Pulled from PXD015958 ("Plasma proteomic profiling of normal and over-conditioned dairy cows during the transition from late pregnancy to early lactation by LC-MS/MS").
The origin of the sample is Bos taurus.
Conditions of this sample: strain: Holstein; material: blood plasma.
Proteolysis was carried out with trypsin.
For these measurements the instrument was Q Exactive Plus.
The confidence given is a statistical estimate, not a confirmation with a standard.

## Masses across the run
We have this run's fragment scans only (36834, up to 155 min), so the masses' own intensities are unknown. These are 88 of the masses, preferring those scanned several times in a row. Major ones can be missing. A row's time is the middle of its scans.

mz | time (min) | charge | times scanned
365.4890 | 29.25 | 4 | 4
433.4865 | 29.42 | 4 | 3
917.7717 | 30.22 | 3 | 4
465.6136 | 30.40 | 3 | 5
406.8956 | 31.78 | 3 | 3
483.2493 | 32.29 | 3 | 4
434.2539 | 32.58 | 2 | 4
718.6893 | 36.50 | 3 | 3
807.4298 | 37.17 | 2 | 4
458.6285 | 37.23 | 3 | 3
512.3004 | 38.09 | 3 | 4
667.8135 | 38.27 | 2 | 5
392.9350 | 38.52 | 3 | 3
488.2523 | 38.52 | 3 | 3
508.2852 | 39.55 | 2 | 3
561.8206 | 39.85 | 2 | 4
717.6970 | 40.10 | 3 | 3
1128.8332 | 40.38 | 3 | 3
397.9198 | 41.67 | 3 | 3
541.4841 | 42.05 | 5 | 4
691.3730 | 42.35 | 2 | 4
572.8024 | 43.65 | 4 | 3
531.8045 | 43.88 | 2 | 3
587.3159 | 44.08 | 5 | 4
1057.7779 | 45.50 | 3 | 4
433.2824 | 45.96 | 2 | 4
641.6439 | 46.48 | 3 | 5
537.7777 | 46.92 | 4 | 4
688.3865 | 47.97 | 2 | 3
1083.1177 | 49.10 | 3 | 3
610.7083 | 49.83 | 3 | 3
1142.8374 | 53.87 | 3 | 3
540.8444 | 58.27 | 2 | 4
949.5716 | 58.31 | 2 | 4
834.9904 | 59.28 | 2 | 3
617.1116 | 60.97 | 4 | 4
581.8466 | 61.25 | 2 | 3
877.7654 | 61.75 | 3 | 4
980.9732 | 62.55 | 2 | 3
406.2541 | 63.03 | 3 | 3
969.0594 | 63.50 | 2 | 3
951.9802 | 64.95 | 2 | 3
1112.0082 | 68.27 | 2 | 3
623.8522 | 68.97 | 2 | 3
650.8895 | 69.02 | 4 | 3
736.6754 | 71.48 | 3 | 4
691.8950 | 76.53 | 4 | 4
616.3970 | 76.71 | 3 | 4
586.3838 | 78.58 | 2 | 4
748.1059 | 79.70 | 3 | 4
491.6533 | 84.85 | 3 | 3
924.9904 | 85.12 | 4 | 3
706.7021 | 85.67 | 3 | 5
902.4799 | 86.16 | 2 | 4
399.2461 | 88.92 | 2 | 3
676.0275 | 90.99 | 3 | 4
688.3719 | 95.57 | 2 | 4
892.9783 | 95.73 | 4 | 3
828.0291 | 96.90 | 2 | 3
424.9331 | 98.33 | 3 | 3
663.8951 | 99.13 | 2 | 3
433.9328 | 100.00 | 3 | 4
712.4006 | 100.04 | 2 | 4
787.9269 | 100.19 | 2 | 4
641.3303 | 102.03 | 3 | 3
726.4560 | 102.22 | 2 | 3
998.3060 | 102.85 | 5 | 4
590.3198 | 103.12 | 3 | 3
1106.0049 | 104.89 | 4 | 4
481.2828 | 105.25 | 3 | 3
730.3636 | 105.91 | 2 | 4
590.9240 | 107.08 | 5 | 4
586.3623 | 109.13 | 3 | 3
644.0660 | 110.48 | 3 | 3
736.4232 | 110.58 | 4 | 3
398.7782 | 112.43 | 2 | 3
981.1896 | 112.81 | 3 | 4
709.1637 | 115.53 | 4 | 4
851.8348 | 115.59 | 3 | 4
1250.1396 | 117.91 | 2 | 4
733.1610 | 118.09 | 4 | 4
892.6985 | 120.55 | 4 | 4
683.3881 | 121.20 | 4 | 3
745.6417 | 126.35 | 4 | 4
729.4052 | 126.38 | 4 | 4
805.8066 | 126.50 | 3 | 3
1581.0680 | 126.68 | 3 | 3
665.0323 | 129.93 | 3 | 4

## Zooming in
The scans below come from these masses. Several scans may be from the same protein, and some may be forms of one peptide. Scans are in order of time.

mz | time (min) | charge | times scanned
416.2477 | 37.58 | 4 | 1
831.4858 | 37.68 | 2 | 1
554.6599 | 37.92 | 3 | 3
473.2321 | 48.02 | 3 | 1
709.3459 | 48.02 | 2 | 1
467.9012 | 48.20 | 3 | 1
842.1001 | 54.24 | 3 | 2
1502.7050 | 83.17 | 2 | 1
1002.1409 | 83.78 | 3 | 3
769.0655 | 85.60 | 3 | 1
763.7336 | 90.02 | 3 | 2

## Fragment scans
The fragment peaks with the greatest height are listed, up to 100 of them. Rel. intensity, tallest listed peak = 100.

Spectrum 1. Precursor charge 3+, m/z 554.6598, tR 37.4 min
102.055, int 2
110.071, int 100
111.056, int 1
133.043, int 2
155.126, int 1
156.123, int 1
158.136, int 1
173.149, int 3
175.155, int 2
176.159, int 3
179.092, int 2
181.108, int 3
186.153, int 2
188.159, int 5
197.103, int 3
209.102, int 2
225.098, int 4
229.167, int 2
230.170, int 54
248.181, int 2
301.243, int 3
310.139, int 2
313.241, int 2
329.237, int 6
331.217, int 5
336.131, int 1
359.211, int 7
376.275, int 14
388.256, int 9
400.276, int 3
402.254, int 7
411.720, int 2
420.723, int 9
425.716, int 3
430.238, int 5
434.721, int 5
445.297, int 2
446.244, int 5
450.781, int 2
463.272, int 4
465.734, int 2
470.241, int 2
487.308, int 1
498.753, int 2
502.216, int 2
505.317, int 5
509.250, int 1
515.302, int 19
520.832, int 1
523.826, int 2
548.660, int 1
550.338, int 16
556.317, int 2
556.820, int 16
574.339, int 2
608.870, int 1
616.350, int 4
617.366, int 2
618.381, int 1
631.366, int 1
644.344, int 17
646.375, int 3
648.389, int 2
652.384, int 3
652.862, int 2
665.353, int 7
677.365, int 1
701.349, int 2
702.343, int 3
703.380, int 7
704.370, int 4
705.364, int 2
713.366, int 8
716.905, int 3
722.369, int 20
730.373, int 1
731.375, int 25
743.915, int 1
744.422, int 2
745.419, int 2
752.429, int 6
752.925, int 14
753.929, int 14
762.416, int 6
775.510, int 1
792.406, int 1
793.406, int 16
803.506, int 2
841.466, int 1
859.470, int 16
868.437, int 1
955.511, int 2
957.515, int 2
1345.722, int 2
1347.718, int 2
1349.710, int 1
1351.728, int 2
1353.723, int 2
Proposed peptide: (+229.16)-ESK(+229.16)PPDSSK(+229.16)
Estimated confidence: firm, 99%
Alternative assignments: none in contention
Source protein: Serotransferrin (TF, Q29443)
Fragment ions: 376.275: y1 | 550.338: y3 | 762.416: y5 | 859.470: y6 | 430.238: y6^2 | 608.870: y7^2 | 652.384: y8^2 | 359.211: b1 | 446.244: b2 | 803.506: b3 | 402.254: b3^2 | 450.781: b4^2 | 556.820: b6^2 | 445.297: y2-H2O | 841.466: y6-H2O | 331.217: a1 | 775.510: a3 | 548.660: precursor-H2O^3 | 102.055: imm(E) | 230.170: whole tag

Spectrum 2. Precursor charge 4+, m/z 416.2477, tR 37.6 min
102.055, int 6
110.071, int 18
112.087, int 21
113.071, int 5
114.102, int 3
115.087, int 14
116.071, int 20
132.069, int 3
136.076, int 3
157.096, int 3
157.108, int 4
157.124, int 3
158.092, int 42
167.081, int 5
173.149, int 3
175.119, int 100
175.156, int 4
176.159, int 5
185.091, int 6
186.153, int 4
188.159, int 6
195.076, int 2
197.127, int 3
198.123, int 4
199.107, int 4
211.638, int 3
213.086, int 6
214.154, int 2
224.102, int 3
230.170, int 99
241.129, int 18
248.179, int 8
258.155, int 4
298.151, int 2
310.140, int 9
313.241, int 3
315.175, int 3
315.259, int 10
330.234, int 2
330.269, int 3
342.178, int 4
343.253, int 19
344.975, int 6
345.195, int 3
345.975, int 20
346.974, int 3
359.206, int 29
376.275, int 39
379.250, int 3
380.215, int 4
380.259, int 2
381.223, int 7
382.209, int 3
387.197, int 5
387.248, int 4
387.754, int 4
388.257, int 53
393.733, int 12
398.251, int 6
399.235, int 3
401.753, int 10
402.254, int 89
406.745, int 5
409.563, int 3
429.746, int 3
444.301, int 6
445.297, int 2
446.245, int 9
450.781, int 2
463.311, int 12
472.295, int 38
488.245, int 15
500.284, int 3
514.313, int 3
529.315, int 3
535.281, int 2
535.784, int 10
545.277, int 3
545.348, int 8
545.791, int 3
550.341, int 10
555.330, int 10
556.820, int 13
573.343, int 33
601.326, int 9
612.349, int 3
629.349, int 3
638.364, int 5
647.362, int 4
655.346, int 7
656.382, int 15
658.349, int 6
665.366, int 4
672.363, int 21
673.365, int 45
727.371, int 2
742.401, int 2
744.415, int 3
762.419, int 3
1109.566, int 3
The same neutral mass as scan 1, at another charge and at about the same time. Shared peaks include scan 1's b2, b3^2, b4^2, b6^2, y1, y3 and y5.
Proposed peptide: (+229.16)-ESK(+229.16)PPDSSK(+229.16)
Estimated confidence: firm, 99%
Alternative assignments: none in contention
Source protein: Serotransferrin (TF, Q29443)
Fragment ions: 376.275: y1 | 463.311: y2 | 550.341: y3 | 665.366: y4 | 762.419: y5 | 446.245: b2 | 402.254: b3^2 | 450.781: b4^2 | 556.820: b6^2 | 445.297: y2-H2O | 647.362: y4-H2O | 744.415: y5-H2O | 102.055: imm(E) | 230.170: whole tag

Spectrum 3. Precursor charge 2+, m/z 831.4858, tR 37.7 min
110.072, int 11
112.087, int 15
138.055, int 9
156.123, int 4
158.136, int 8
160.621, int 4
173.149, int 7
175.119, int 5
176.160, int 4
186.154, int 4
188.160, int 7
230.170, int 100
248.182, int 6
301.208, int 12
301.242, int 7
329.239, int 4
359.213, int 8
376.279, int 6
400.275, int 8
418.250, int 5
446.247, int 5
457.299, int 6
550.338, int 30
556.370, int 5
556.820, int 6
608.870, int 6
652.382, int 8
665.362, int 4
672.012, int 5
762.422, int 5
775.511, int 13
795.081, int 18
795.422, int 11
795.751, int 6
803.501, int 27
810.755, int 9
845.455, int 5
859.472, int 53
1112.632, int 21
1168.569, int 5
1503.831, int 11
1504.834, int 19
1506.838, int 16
Same neutral mass as scan 1, at another charge and at about the same time. Recurring here: that scan's b3, b6^2, y1, y3, y5, y6, y7^2 and y8^2.
Proposed peptide: (+229.16)-ESK(+229.16)PPDSSK(+229.16)
Estimated confidence: firm, 99%
Alternative assignments: none in contention
Source protein: Serotransferrin (TF, Q29443)
Fragment ions: 376.279: y1 | 550.338: y3 | 665.362: y4 | 762.422: y5 | 859.472: y6 | 608.870: y7^2 | 652.382: y8^2 | 359.213: b1 | 446.247: b2 | 803.501: b3 | 1112.632: b6 | 556.820: b6^2 | 418.250: a2 | 775.511: a3 | 230.170: whole tag

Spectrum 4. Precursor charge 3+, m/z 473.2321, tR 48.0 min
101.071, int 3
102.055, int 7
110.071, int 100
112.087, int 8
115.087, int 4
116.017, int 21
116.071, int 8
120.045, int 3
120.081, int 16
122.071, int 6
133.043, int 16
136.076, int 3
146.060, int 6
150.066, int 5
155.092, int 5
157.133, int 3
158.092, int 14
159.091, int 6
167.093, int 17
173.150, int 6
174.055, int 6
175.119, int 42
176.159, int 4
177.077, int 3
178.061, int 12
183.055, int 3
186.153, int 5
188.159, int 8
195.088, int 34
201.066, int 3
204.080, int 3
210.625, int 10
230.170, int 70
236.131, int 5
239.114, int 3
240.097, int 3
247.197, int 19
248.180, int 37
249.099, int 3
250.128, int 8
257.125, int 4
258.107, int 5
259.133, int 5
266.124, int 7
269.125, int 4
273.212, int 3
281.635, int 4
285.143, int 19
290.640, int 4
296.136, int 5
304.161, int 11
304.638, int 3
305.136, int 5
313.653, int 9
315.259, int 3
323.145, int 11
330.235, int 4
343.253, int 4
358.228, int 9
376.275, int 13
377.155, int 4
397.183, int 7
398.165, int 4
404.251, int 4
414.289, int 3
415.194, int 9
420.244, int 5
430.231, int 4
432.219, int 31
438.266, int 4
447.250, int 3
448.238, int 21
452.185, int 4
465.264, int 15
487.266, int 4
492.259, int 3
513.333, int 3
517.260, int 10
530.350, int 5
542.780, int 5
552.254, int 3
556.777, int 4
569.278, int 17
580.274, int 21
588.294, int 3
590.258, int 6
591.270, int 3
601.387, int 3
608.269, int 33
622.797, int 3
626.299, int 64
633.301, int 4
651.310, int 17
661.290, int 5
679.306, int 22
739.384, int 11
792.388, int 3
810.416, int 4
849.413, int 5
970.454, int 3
Proposed peptide: (+229.16)-W(+31.99)C(+57.02)AIGHQER
Estimated confidence: good, 90%
Alternative assignments: none in contention
Source protein: Serotransferrin (TF, Q29443)
Fragment ions: 175.119: y1 | 304.161: y2 | 432.219: y3 | 569.278: y4 | 285.143: y4^2 | 626.299: y5 | 313.653: y5^2 | 739.384: y6 | 810.416: y7 | 970.454: y8 | 448.238: b1 | 608.269: b2 | 679.306: b3 | 792.388: b4 | 849.413: b5 | 158.092: y1-NH3 | 415.194: y3-NH3 | 552.254: y4-NH3 | 305.136: y5-NH3^2 | 590.258: b2-H2O | 661.290: b3-H2O | 420.244: a1 | 580.274: a2 | 651.310: a3 | 167.093: int(GH-CO) | 195.088: int(GH) | 240.097: int(QE-H2O) | 258.107: int(QE) | 266.124: int(HQ) | 323.145: int(GHQ) | 452.185: int(GHQE) | 101.071: imm(Q) | 102.055: imm(E) | 110.071: imm(H) | 112.087: imm(R-NH3) | 133.043: imm(C(cam)) | 159.091: imm(W) | 230.170: whole tag

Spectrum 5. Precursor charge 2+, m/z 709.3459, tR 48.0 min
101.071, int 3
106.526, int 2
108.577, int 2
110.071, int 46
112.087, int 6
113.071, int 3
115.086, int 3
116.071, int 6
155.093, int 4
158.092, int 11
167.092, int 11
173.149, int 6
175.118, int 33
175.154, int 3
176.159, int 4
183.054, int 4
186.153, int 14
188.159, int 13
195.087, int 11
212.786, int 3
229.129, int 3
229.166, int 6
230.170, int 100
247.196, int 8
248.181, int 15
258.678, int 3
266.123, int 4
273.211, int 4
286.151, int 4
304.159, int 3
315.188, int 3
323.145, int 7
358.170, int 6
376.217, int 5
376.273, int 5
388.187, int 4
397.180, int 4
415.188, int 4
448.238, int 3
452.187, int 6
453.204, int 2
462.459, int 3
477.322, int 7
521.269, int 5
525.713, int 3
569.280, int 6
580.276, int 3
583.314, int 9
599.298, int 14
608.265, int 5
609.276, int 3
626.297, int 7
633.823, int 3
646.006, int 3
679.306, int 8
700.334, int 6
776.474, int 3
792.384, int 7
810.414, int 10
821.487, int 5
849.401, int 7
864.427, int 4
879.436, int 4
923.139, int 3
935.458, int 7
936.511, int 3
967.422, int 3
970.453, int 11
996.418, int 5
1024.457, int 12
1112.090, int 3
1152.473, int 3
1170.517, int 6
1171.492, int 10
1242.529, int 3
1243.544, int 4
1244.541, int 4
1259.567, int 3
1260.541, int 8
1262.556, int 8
Same neutral mass as scan 4, at another charge and at about the same time. The peaks in common include scan 4's b4, b5, y1, y2, y4, y5, y7 and y8.
Proposed peptide: (+229.16)-W(+31.99)C(+57.02)AIGHQER
Estimated confidence: good, 90%
Alternative assignments: none in contention
Source protein: Serotransferrin (TF, Q29443)
Fragment ions: 175.118: y1 | 304.159: y2 | 569.280: y4 | 626.297: y5 | 810.414: y7 | 970.453: y8 | 448.238: b1 | 608.265: b2 | 679.306: b3 | 792.384: b4 | 849.401: b5 | 1243.544: b8 | 158.092: y1-NH3 | 286.151: y2-H2O | 415.188: y3-NH3 | 609.276: y5-NH3 | 580.276: a2 | 700.334: precursor-H2O^2 | 323.145: int(GHQ) | 452.187: int(GHQE) | 101.071: imm(Q) | 110.071: imm(H) | 112.087: imm(R-NH3) | 230.170: whole tag | 1244.541: b8 iso1

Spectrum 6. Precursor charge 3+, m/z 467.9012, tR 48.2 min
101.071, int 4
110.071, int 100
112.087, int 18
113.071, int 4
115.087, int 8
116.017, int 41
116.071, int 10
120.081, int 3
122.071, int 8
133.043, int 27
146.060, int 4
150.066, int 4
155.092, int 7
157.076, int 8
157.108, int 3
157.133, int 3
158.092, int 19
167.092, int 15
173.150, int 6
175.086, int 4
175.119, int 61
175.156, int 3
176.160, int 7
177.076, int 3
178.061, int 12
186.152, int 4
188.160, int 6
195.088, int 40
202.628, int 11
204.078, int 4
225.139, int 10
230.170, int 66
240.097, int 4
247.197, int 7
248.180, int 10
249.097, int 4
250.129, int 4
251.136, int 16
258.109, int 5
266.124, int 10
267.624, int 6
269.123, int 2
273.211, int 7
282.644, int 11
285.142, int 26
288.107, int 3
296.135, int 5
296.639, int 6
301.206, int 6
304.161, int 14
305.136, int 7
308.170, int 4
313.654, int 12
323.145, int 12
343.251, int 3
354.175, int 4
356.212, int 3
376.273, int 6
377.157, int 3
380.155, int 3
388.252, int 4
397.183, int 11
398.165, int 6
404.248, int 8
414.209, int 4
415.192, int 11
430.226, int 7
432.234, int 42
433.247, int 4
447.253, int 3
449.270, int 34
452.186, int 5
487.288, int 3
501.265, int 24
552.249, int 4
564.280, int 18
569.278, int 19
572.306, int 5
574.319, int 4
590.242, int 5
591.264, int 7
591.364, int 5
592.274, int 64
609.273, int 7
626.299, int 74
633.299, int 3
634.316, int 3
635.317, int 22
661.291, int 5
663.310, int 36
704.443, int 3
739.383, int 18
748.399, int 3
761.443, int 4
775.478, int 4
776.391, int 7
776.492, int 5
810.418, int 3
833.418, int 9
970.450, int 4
Compared with scan 4, this peptide measures about 15.99 Da lighter. Shared peaks include scan 4's y2, y4, y4^2, y5, y5^2, y6, y7 and y8. Moved by the same mass: that scan's b2 to 592.274, b3 to 663.310, b4 to 776.391, b5 to 833.418.
Proposed peptide: (+229.16)-W(+15.99)C(+57.02)AIGHQER
Estimated confidence: good, 90%
Alternative assignments: none in contention
Source protein: Serotransferrin (TF, Q29443)
Fragment ions: 175.119: y1 | 304.161: y2 | 569.278: y4 | 285.142: y4^2 | 626.299: y5 | 313.654: y5^2 | 739.383: y6 | 810.418: y7 | 970.450: y8 | 592.274: b2 | 663.310: b3 | 776.391: b4 | 833.418: b5 | 157.108: y1-H2O | 158.092: y1-NH3 | 414.209: y3-H2O | 415.192: y3-NH3 | 552.249: y4-NH3 | 609.273: y5-NH3 | 404.248: a1 | 564.280: a2 | 635.317: a3 | 748.399: a4 | 167.092: int(GH-CO) | 195.088: int(GH) | 240.097: int(QE-H2O) | 258.109: int(QE) | 266.124: int(HQ) | 308.170: int(IGH) | 323.145: int(GHQ) | 452.186: int(GHQE) | 101.071: imm(Q) | 110.071: imm(H) | 112.087: imm(R-NH3) | 133.043: imm(C(cam)) | 230.170: whole tag

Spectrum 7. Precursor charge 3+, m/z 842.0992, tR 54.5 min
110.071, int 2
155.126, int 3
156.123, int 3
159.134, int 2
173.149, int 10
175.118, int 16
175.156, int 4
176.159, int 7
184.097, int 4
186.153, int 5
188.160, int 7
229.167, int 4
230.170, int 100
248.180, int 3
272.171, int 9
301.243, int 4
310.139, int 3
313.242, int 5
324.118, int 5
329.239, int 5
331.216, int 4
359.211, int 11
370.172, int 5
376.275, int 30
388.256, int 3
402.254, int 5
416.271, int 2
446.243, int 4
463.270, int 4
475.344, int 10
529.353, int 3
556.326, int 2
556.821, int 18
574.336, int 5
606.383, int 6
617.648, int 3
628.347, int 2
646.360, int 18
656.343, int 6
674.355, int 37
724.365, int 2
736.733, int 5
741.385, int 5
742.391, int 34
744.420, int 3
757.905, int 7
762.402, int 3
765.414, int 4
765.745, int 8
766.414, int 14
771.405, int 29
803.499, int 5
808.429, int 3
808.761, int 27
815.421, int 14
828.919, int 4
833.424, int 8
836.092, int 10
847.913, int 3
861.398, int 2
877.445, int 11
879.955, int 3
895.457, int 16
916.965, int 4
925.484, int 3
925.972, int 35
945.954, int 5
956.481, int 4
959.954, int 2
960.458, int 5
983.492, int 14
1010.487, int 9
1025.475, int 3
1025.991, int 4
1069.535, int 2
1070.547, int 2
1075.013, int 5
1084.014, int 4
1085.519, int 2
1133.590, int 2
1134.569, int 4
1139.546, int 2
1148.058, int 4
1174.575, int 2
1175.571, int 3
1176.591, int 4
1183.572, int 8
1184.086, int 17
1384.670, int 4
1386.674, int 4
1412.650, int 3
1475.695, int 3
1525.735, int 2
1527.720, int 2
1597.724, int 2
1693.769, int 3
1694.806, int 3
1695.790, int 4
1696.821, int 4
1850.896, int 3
Relative to scan 1, this peptide measures about 862.32 Da heavier. The peaks in common include scan 1's b1, b2 and y1.
Proposed peptide: (+229.16)-ESK(+100.02)PPDSSK(+229.16)DEC(+57.02)MVK(+229.16)
Estimated confidence: good, 90%
Alternative assignments: none in contention
Source protein: Serotransferrin (TF, Q29443)
Fragment ions: 376.275: y1 | 475.344: y2 | 606.383: y3 | 766.414: y4 | 895.457: y5 | 1010.487: y6 | 828.919: y10^2 | 877.445: y11^2 | 925.972: y12^2 | 617.648: y12^3 | 359.211: b1 | 446.243: b2 | 674.355: b3 | 771.405: b4 | 983.492: b6 | 757.905: b9^2 | 815.421: b10^2 | 959.954: b12^2 | 1025.475: b13^2 | 1075.013: b14^2 | 762.402: y9-H2O^2 | 916.965: y12-H2O^2 | 656.343: b3-H2O | 1139.546: b8-H2O | 331.216: a1 | 646.360: a3 | 836.092: precursor-H2O^3 | 310.139: int(PPD) | 230.170: whole tag | 960.458: b12^2 iso1

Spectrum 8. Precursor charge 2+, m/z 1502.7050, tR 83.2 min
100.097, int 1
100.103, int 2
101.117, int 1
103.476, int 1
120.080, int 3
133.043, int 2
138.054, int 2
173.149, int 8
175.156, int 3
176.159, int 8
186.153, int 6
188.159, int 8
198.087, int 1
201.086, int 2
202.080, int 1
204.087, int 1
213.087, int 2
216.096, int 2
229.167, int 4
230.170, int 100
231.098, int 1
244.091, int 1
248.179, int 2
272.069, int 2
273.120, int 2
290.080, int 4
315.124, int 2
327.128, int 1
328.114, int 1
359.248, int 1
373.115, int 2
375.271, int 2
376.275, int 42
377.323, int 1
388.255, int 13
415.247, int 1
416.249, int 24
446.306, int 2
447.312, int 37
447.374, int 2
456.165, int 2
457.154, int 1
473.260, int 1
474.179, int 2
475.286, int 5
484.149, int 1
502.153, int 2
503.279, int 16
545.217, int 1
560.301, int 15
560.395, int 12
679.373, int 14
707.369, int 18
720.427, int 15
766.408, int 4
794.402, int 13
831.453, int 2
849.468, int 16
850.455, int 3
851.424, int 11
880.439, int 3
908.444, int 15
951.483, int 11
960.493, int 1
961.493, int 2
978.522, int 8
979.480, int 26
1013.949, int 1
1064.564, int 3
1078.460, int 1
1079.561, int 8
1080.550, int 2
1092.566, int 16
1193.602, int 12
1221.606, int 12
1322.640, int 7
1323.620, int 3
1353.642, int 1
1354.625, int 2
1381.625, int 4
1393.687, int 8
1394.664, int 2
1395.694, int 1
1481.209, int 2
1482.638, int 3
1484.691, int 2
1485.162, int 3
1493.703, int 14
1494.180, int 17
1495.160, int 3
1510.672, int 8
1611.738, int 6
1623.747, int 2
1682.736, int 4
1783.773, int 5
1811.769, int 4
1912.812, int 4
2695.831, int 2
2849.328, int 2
Proposed peptide: (+229.16)-WSGFSGGAIEC(+57.02)ETAENTEEC(+57.02)IAK(+229.16)
Estimated confidence: firm, 99%
Alternative assignments: none in contention
Source protein: Serotransferrin (TF, Q29443)
Fragment ions: 376.275: y1 | 447.312: y2 | 560.395: y3 | 720.427: y4 | 849.468: y5 | 978.522: y6 | 1079.561: y7 | 1193.602: y8 | 1322.640: y9 | 1393.687: y10 | 416.249: b1 | 503.279: b2 | 560.301: b3 | 707.369: b4 | 794.402: b5 | 851.424: b6 | 908.444: b7 | 979.480: b8 | 1092.566: b9 | 1221.606: b10 | 1381.625: b11 | 1510.672: b12 | 1611.738: b13 | 359.248: y1-NH3 | 831.453: y5-H2O | 960.493: y6-H2O | 961.493: y6-NH3 | 388.255: a1 | 475.286: a2 | 679.373: a4 | 766.408: a5 | 951.483: a8 | 1064.564: a9 | 1353.642: a11 | 1493.703: precursor-H2O^2 | 1494.180: precursor-NH3^2 | 198.087: int(NT-H2O) | 201.086: int(AE) | 202.080: int(SGG) | 213.087: int(ET-H2O) | 216.096: int(NT) | 231.098: int(ET) | 244.091: int(EN) | 272.069: int(EC(+57.02)-H2O) | 273.120: int(SGGA) | 290.080: int(EC(+57.02)) | 474.179: int(ENTE) | 120.080: imm(F) | 133.043: imm(C(cam)) | 230.170: whole tag

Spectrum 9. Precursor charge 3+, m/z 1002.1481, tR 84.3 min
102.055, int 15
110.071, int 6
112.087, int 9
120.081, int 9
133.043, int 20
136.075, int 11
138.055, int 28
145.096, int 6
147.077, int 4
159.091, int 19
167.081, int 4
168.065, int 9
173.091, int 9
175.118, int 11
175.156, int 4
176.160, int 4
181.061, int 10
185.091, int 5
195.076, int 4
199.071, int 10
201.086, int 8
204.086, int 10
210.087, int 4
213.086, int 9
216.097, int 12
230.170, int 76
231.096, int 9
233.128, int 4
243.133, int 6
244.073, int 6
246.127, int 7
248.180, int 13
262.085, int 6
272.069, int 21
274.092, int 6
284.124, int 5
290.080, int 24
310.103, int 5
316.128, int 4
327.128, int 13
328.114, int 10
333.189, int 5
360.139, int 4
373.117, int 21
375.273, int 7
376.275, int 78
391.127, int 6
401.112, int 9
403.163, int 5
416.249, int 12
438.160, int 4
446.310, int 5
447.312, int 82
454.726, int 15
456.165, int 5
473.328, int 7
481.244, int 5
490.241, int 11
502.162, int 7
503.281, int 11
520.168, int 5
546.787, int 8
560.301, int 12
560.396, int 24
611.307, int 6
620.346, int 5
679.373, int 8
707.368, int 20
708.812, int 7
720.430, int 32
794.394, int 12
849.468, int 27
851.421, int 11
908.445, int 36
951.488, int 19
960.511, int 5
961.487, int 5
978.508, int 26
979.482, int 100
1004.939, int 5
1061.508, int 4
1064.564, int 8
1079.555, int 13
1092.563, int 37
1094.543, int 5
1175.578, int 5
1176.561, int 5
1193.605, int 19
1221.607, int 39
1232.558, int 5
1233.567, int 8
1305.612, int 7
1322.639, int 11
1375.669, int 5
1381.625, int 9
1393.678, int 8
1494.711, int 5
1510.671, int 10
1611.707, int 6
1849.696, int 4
The same neutral mass as scan 8, in a different charge state. Recurring here: scan 8's y3, y4, y5, y6, y7, y8, y9 and y10.
Proposed peptide: (+229.16)-WSGFSGGAIEC(+57.02)ETAENTEEC(+57.02)IAK(+229.16)
Estimated confidence: good, 90%
Alternative assignments: none in contention
Source protein: Serotransferrin (TF, Q29443)
Fragment ions: 376.275: y1 | 447.312: y2 | 560.396: y3 | 720.430: y4 | 849.468: y5 | 978.508: y6 | 1079.555: y7 | 1193.605: y8 | 1322.639: y9 | 1393.678: y10 | 1494.711: y11 | 416.249: b1 | 503.281: b2 | 560.301: b3 | 707.368: b4 | 794.394: b5 | 851.421: b6 | 908.445: b7 | 979.482: b8 | 1092.563: b9 | 1221.607: b10 | 1381.625: b11 | 1510.671: b12 | 1611.707: b13 | 481.244: y6-NH3^2 | 1175.578: y8-H2O | 1176.561: y8-NH3 | 1305.612: y9-NH3 | 1375.669: y10-H2O | 1004.939: y15-NH3^2 | 679.373: a4 | 951.488: a8 | 1064.564: a9 | 145.096: int(TA-CO) | 173.091: int(TA) | 201.086: int(AE) | 213.086: int(ET-H2O) | 216.097: int(NT) | 231.096: int(ET) | 243.133: int(IE) | 262.085: int(EC(+57.02)-CO) | 272.069: int(EC(+57.02)-H2O) | 290.080: int(EC(+57.02)) | 360.139: int(TEE) | 373.117: int(C(+57.02)ET-H2O) | 391.127: int(C(+57.02)ET) | 403.163: int(IEC(+57.02)) | 520.168: int(EC(+57.02)ET) | 102.055: imm(E) | 120.081: imm(F) | 133.043: imm(C(cam)) | 159.091: imm(W) | 230.170: whole tag

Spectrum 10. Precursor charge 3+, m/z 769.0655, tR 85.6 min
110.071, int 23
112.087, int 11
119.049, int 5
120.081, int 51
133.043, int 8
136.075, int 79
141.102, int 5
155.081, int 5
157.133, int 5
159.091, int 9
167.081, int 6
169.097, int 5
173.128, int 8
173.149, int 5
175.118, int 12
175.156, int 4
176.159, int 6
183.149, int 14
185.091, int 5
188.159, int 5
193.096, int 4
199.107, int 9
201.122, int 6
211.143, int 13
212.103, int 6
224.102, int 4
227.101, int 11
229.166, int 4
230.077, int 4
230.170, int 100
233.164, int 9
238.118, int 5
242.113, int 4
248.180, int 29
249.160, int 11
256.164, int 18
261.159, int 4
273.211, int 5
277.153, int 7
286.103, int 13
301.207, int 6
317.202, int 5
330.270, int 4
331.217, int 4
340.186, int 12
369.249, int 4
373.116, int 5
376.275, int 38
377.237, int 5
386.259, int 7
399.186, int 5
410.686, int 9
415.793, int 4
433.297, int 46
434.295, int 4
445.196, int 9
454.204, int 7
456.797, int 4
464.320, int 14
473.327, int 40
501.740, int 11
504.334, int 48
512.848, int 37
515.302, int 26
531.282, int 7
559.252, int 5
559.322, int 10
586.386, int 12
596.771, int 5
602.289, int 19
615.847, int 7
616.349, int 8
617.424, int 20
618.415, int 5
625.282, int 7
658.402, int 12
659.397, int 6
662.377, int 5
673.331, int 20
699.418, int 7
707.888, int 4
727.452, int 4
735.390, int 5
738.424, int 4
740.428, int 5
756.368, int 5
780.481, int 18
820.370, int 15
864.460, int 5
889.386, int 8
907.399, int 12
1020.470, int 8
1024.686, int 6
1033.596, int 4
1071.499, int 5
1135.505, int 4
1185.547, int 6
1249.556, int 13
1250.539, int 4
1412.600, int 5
Proposed peptide: (+229.16)-GEADAM(+15.99)SLDGGYLYIAGK(+229.16)
Estimated confidence: firm, 99%
Alternative assignments: none in contention
Source protein: Serotransferrin (TF, Q29443)
Fragment ions: 376.275: y1 | 433.297: y2 | 504.334: y3 | 617.424: y4 | 780.481: y5 | 602.289: b4 | 673.331: b5 | 820.370: b6 | 907.399: b7 | 1020.470: b8 | 1135.505: b9 | 1249.556: b11 | 1412.600: b12 | 756.368: b6-CH4SO | 889.386: b7-H2O | 230.077: int(DGG) | 136.075: imm(Y) | 230.170: whole tag

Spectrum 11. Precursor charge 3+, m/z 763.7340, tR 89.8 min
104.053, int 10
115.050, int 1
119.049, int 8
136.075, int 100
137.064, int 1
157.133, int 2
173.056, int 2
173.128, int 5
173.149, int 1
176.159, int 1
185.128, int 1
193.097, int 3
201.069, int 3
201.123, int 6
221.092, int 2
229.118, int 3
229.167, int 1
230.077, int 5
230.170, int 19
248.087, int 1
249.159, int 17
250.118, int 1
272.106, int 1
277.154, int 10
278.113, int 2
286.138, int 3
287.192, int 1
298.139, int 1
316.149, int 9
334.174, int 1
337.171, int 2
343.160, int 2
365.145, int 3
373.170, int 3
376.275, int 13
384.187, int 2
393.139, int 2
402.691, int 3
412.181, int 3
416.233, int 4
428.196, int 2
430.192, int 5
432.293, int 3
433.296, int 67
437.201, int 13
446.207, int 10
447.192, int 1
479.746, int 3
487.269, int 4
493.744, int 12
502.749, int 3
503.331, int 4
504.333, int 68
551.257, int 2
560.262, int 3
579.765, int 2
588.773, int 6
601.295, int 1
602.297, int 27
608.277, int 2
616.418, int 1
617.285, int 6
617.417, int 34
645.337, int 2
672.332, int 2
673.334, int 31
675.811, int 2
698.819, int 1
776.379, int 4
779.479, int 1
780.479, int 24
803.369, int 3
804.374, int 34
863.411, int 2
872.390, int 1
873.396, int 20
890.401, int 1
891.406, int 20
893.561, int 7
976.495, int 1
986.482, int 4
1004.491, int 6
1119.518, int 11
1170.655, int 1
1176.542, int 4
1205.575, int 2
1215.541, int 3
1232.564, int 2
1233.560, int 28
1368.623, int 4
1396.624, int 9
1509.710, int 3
Compared with scan 10, the neutral mass is about 15.99 Da lighter. The peaks in common include scan 10's b4, b5, y1, y2, y3, y4 and y5. Moved by the same mass: that scan's b6 to 804.374, b7 to 891.406, b8 to 1004.491, b9 to 1119.518, b11 to 1233.560.
Proposed peptide: (+229.16)-GEADAMSLDGGYLYIAGK(+229.16)
Estimated confidence: firm, 99%
Alternative assignments: none in contention
Source protein: Serotransferrin (TF, Q29443)
Fragment ions: 376.275: y1 | 433.296: y2 | 504.333: y3 | 617.417: y4 | 780.479: y5 | 893.561: y6 | 287.192: b1 | 416.233: b2 | 487.269: b3 | 602.297: b4 | 673.334: b5 | 804.374: b6 | 891.406: b7 | 1004.491: b8 | 1119.518: b9 | 1176.542: b10 | 1233.560: b11 | 1396.624: b12 | 1509.710: b13 | 873.396: b7-H2O | 986.482: b8-H2O | 1215.541: b11-H2O | 645.337: a5 | 776.379: a6 | 863.411: a7 | 976.495: a8 | 1368.623: a12 | 115.050: int(GG) | 157.133: int(IA-CO) | 173.056: int(DG) | 173.128: int(SL-CO) | 185.128: int(IA) | 193.097: int(GY-CO) | 201.123: int(SL) | 221.092: int(GY) | 229.118: int(LD) | 230.077: int(DGG) | 249.159: int(YL-CO) | 277.154: int(YL) | 278.113: int(GGY) | 286.138: int(LDG) | 298.139: int(SLD-H2O) | 316.149: int(SLD) | 334.174: int(GYL) | 343.160: int(LDGG) | 373.170: int(SLDG) | 393.139: int(DGGY) | 447.192: int(MSLD) | 104.053: imm(M) | 136.075: imm(Y) | 230.170: whole tag

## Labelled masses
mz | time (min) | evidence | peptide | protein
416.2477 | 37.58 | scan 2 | (+229.16)-ESK(+229.16)PPDSSK(+229.16) | TF
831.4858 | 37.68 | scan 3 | (+229.16)-ESK(+229.16)PPDSSK(+229.16) | TF
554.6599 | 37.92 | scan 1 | (+229.16)-ESK(+229.16)PPDSSK(+229.16) | TF
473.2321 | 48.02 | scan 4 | (+229.16)-W(+31.99)C(+57.02)AIGHQER | TF
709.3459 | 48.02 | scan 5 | (+229.16)-W(+31.99)C(+57.02)AIGHQER | TF
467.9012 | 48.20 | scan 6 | (+229.16)-W(+15.99)C(+57.02)AIGHQER | TF
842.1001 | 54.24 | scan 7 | (+229.16)-ESK(+100.02)PPDSSK(+229.16)DEC(+57.02)MVK(+229.16) | TF
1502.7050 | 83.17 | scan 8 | (+229.16)-WSGFSGGAIEC(+57.02)ETAENTEEC(+57.02)IAK(+229.16) | TF
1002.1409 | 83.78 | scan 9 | (+229.16)-WSGFSGGAIEC(+57.02)ETAENTEEC(+57.02)IAK(+229.16) | TF
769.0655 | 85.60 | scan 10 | (+229.16)-GEADAM(+15.99)SLDGGYLYIAGK(+229.16) | TF
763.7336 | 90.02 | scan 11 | (+229.16)-GEADAMSLDGGYLYIAGK(+229.16) | TF

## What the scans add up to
- Scans 1, 2, 3, 4, 5, 6, 7, 8, 9, 10 and 11: 5 peptides of Serotransferrin (TF, Q29443). These scans cover residues 351-374, 380-402 and 406-423 of its 704 residues.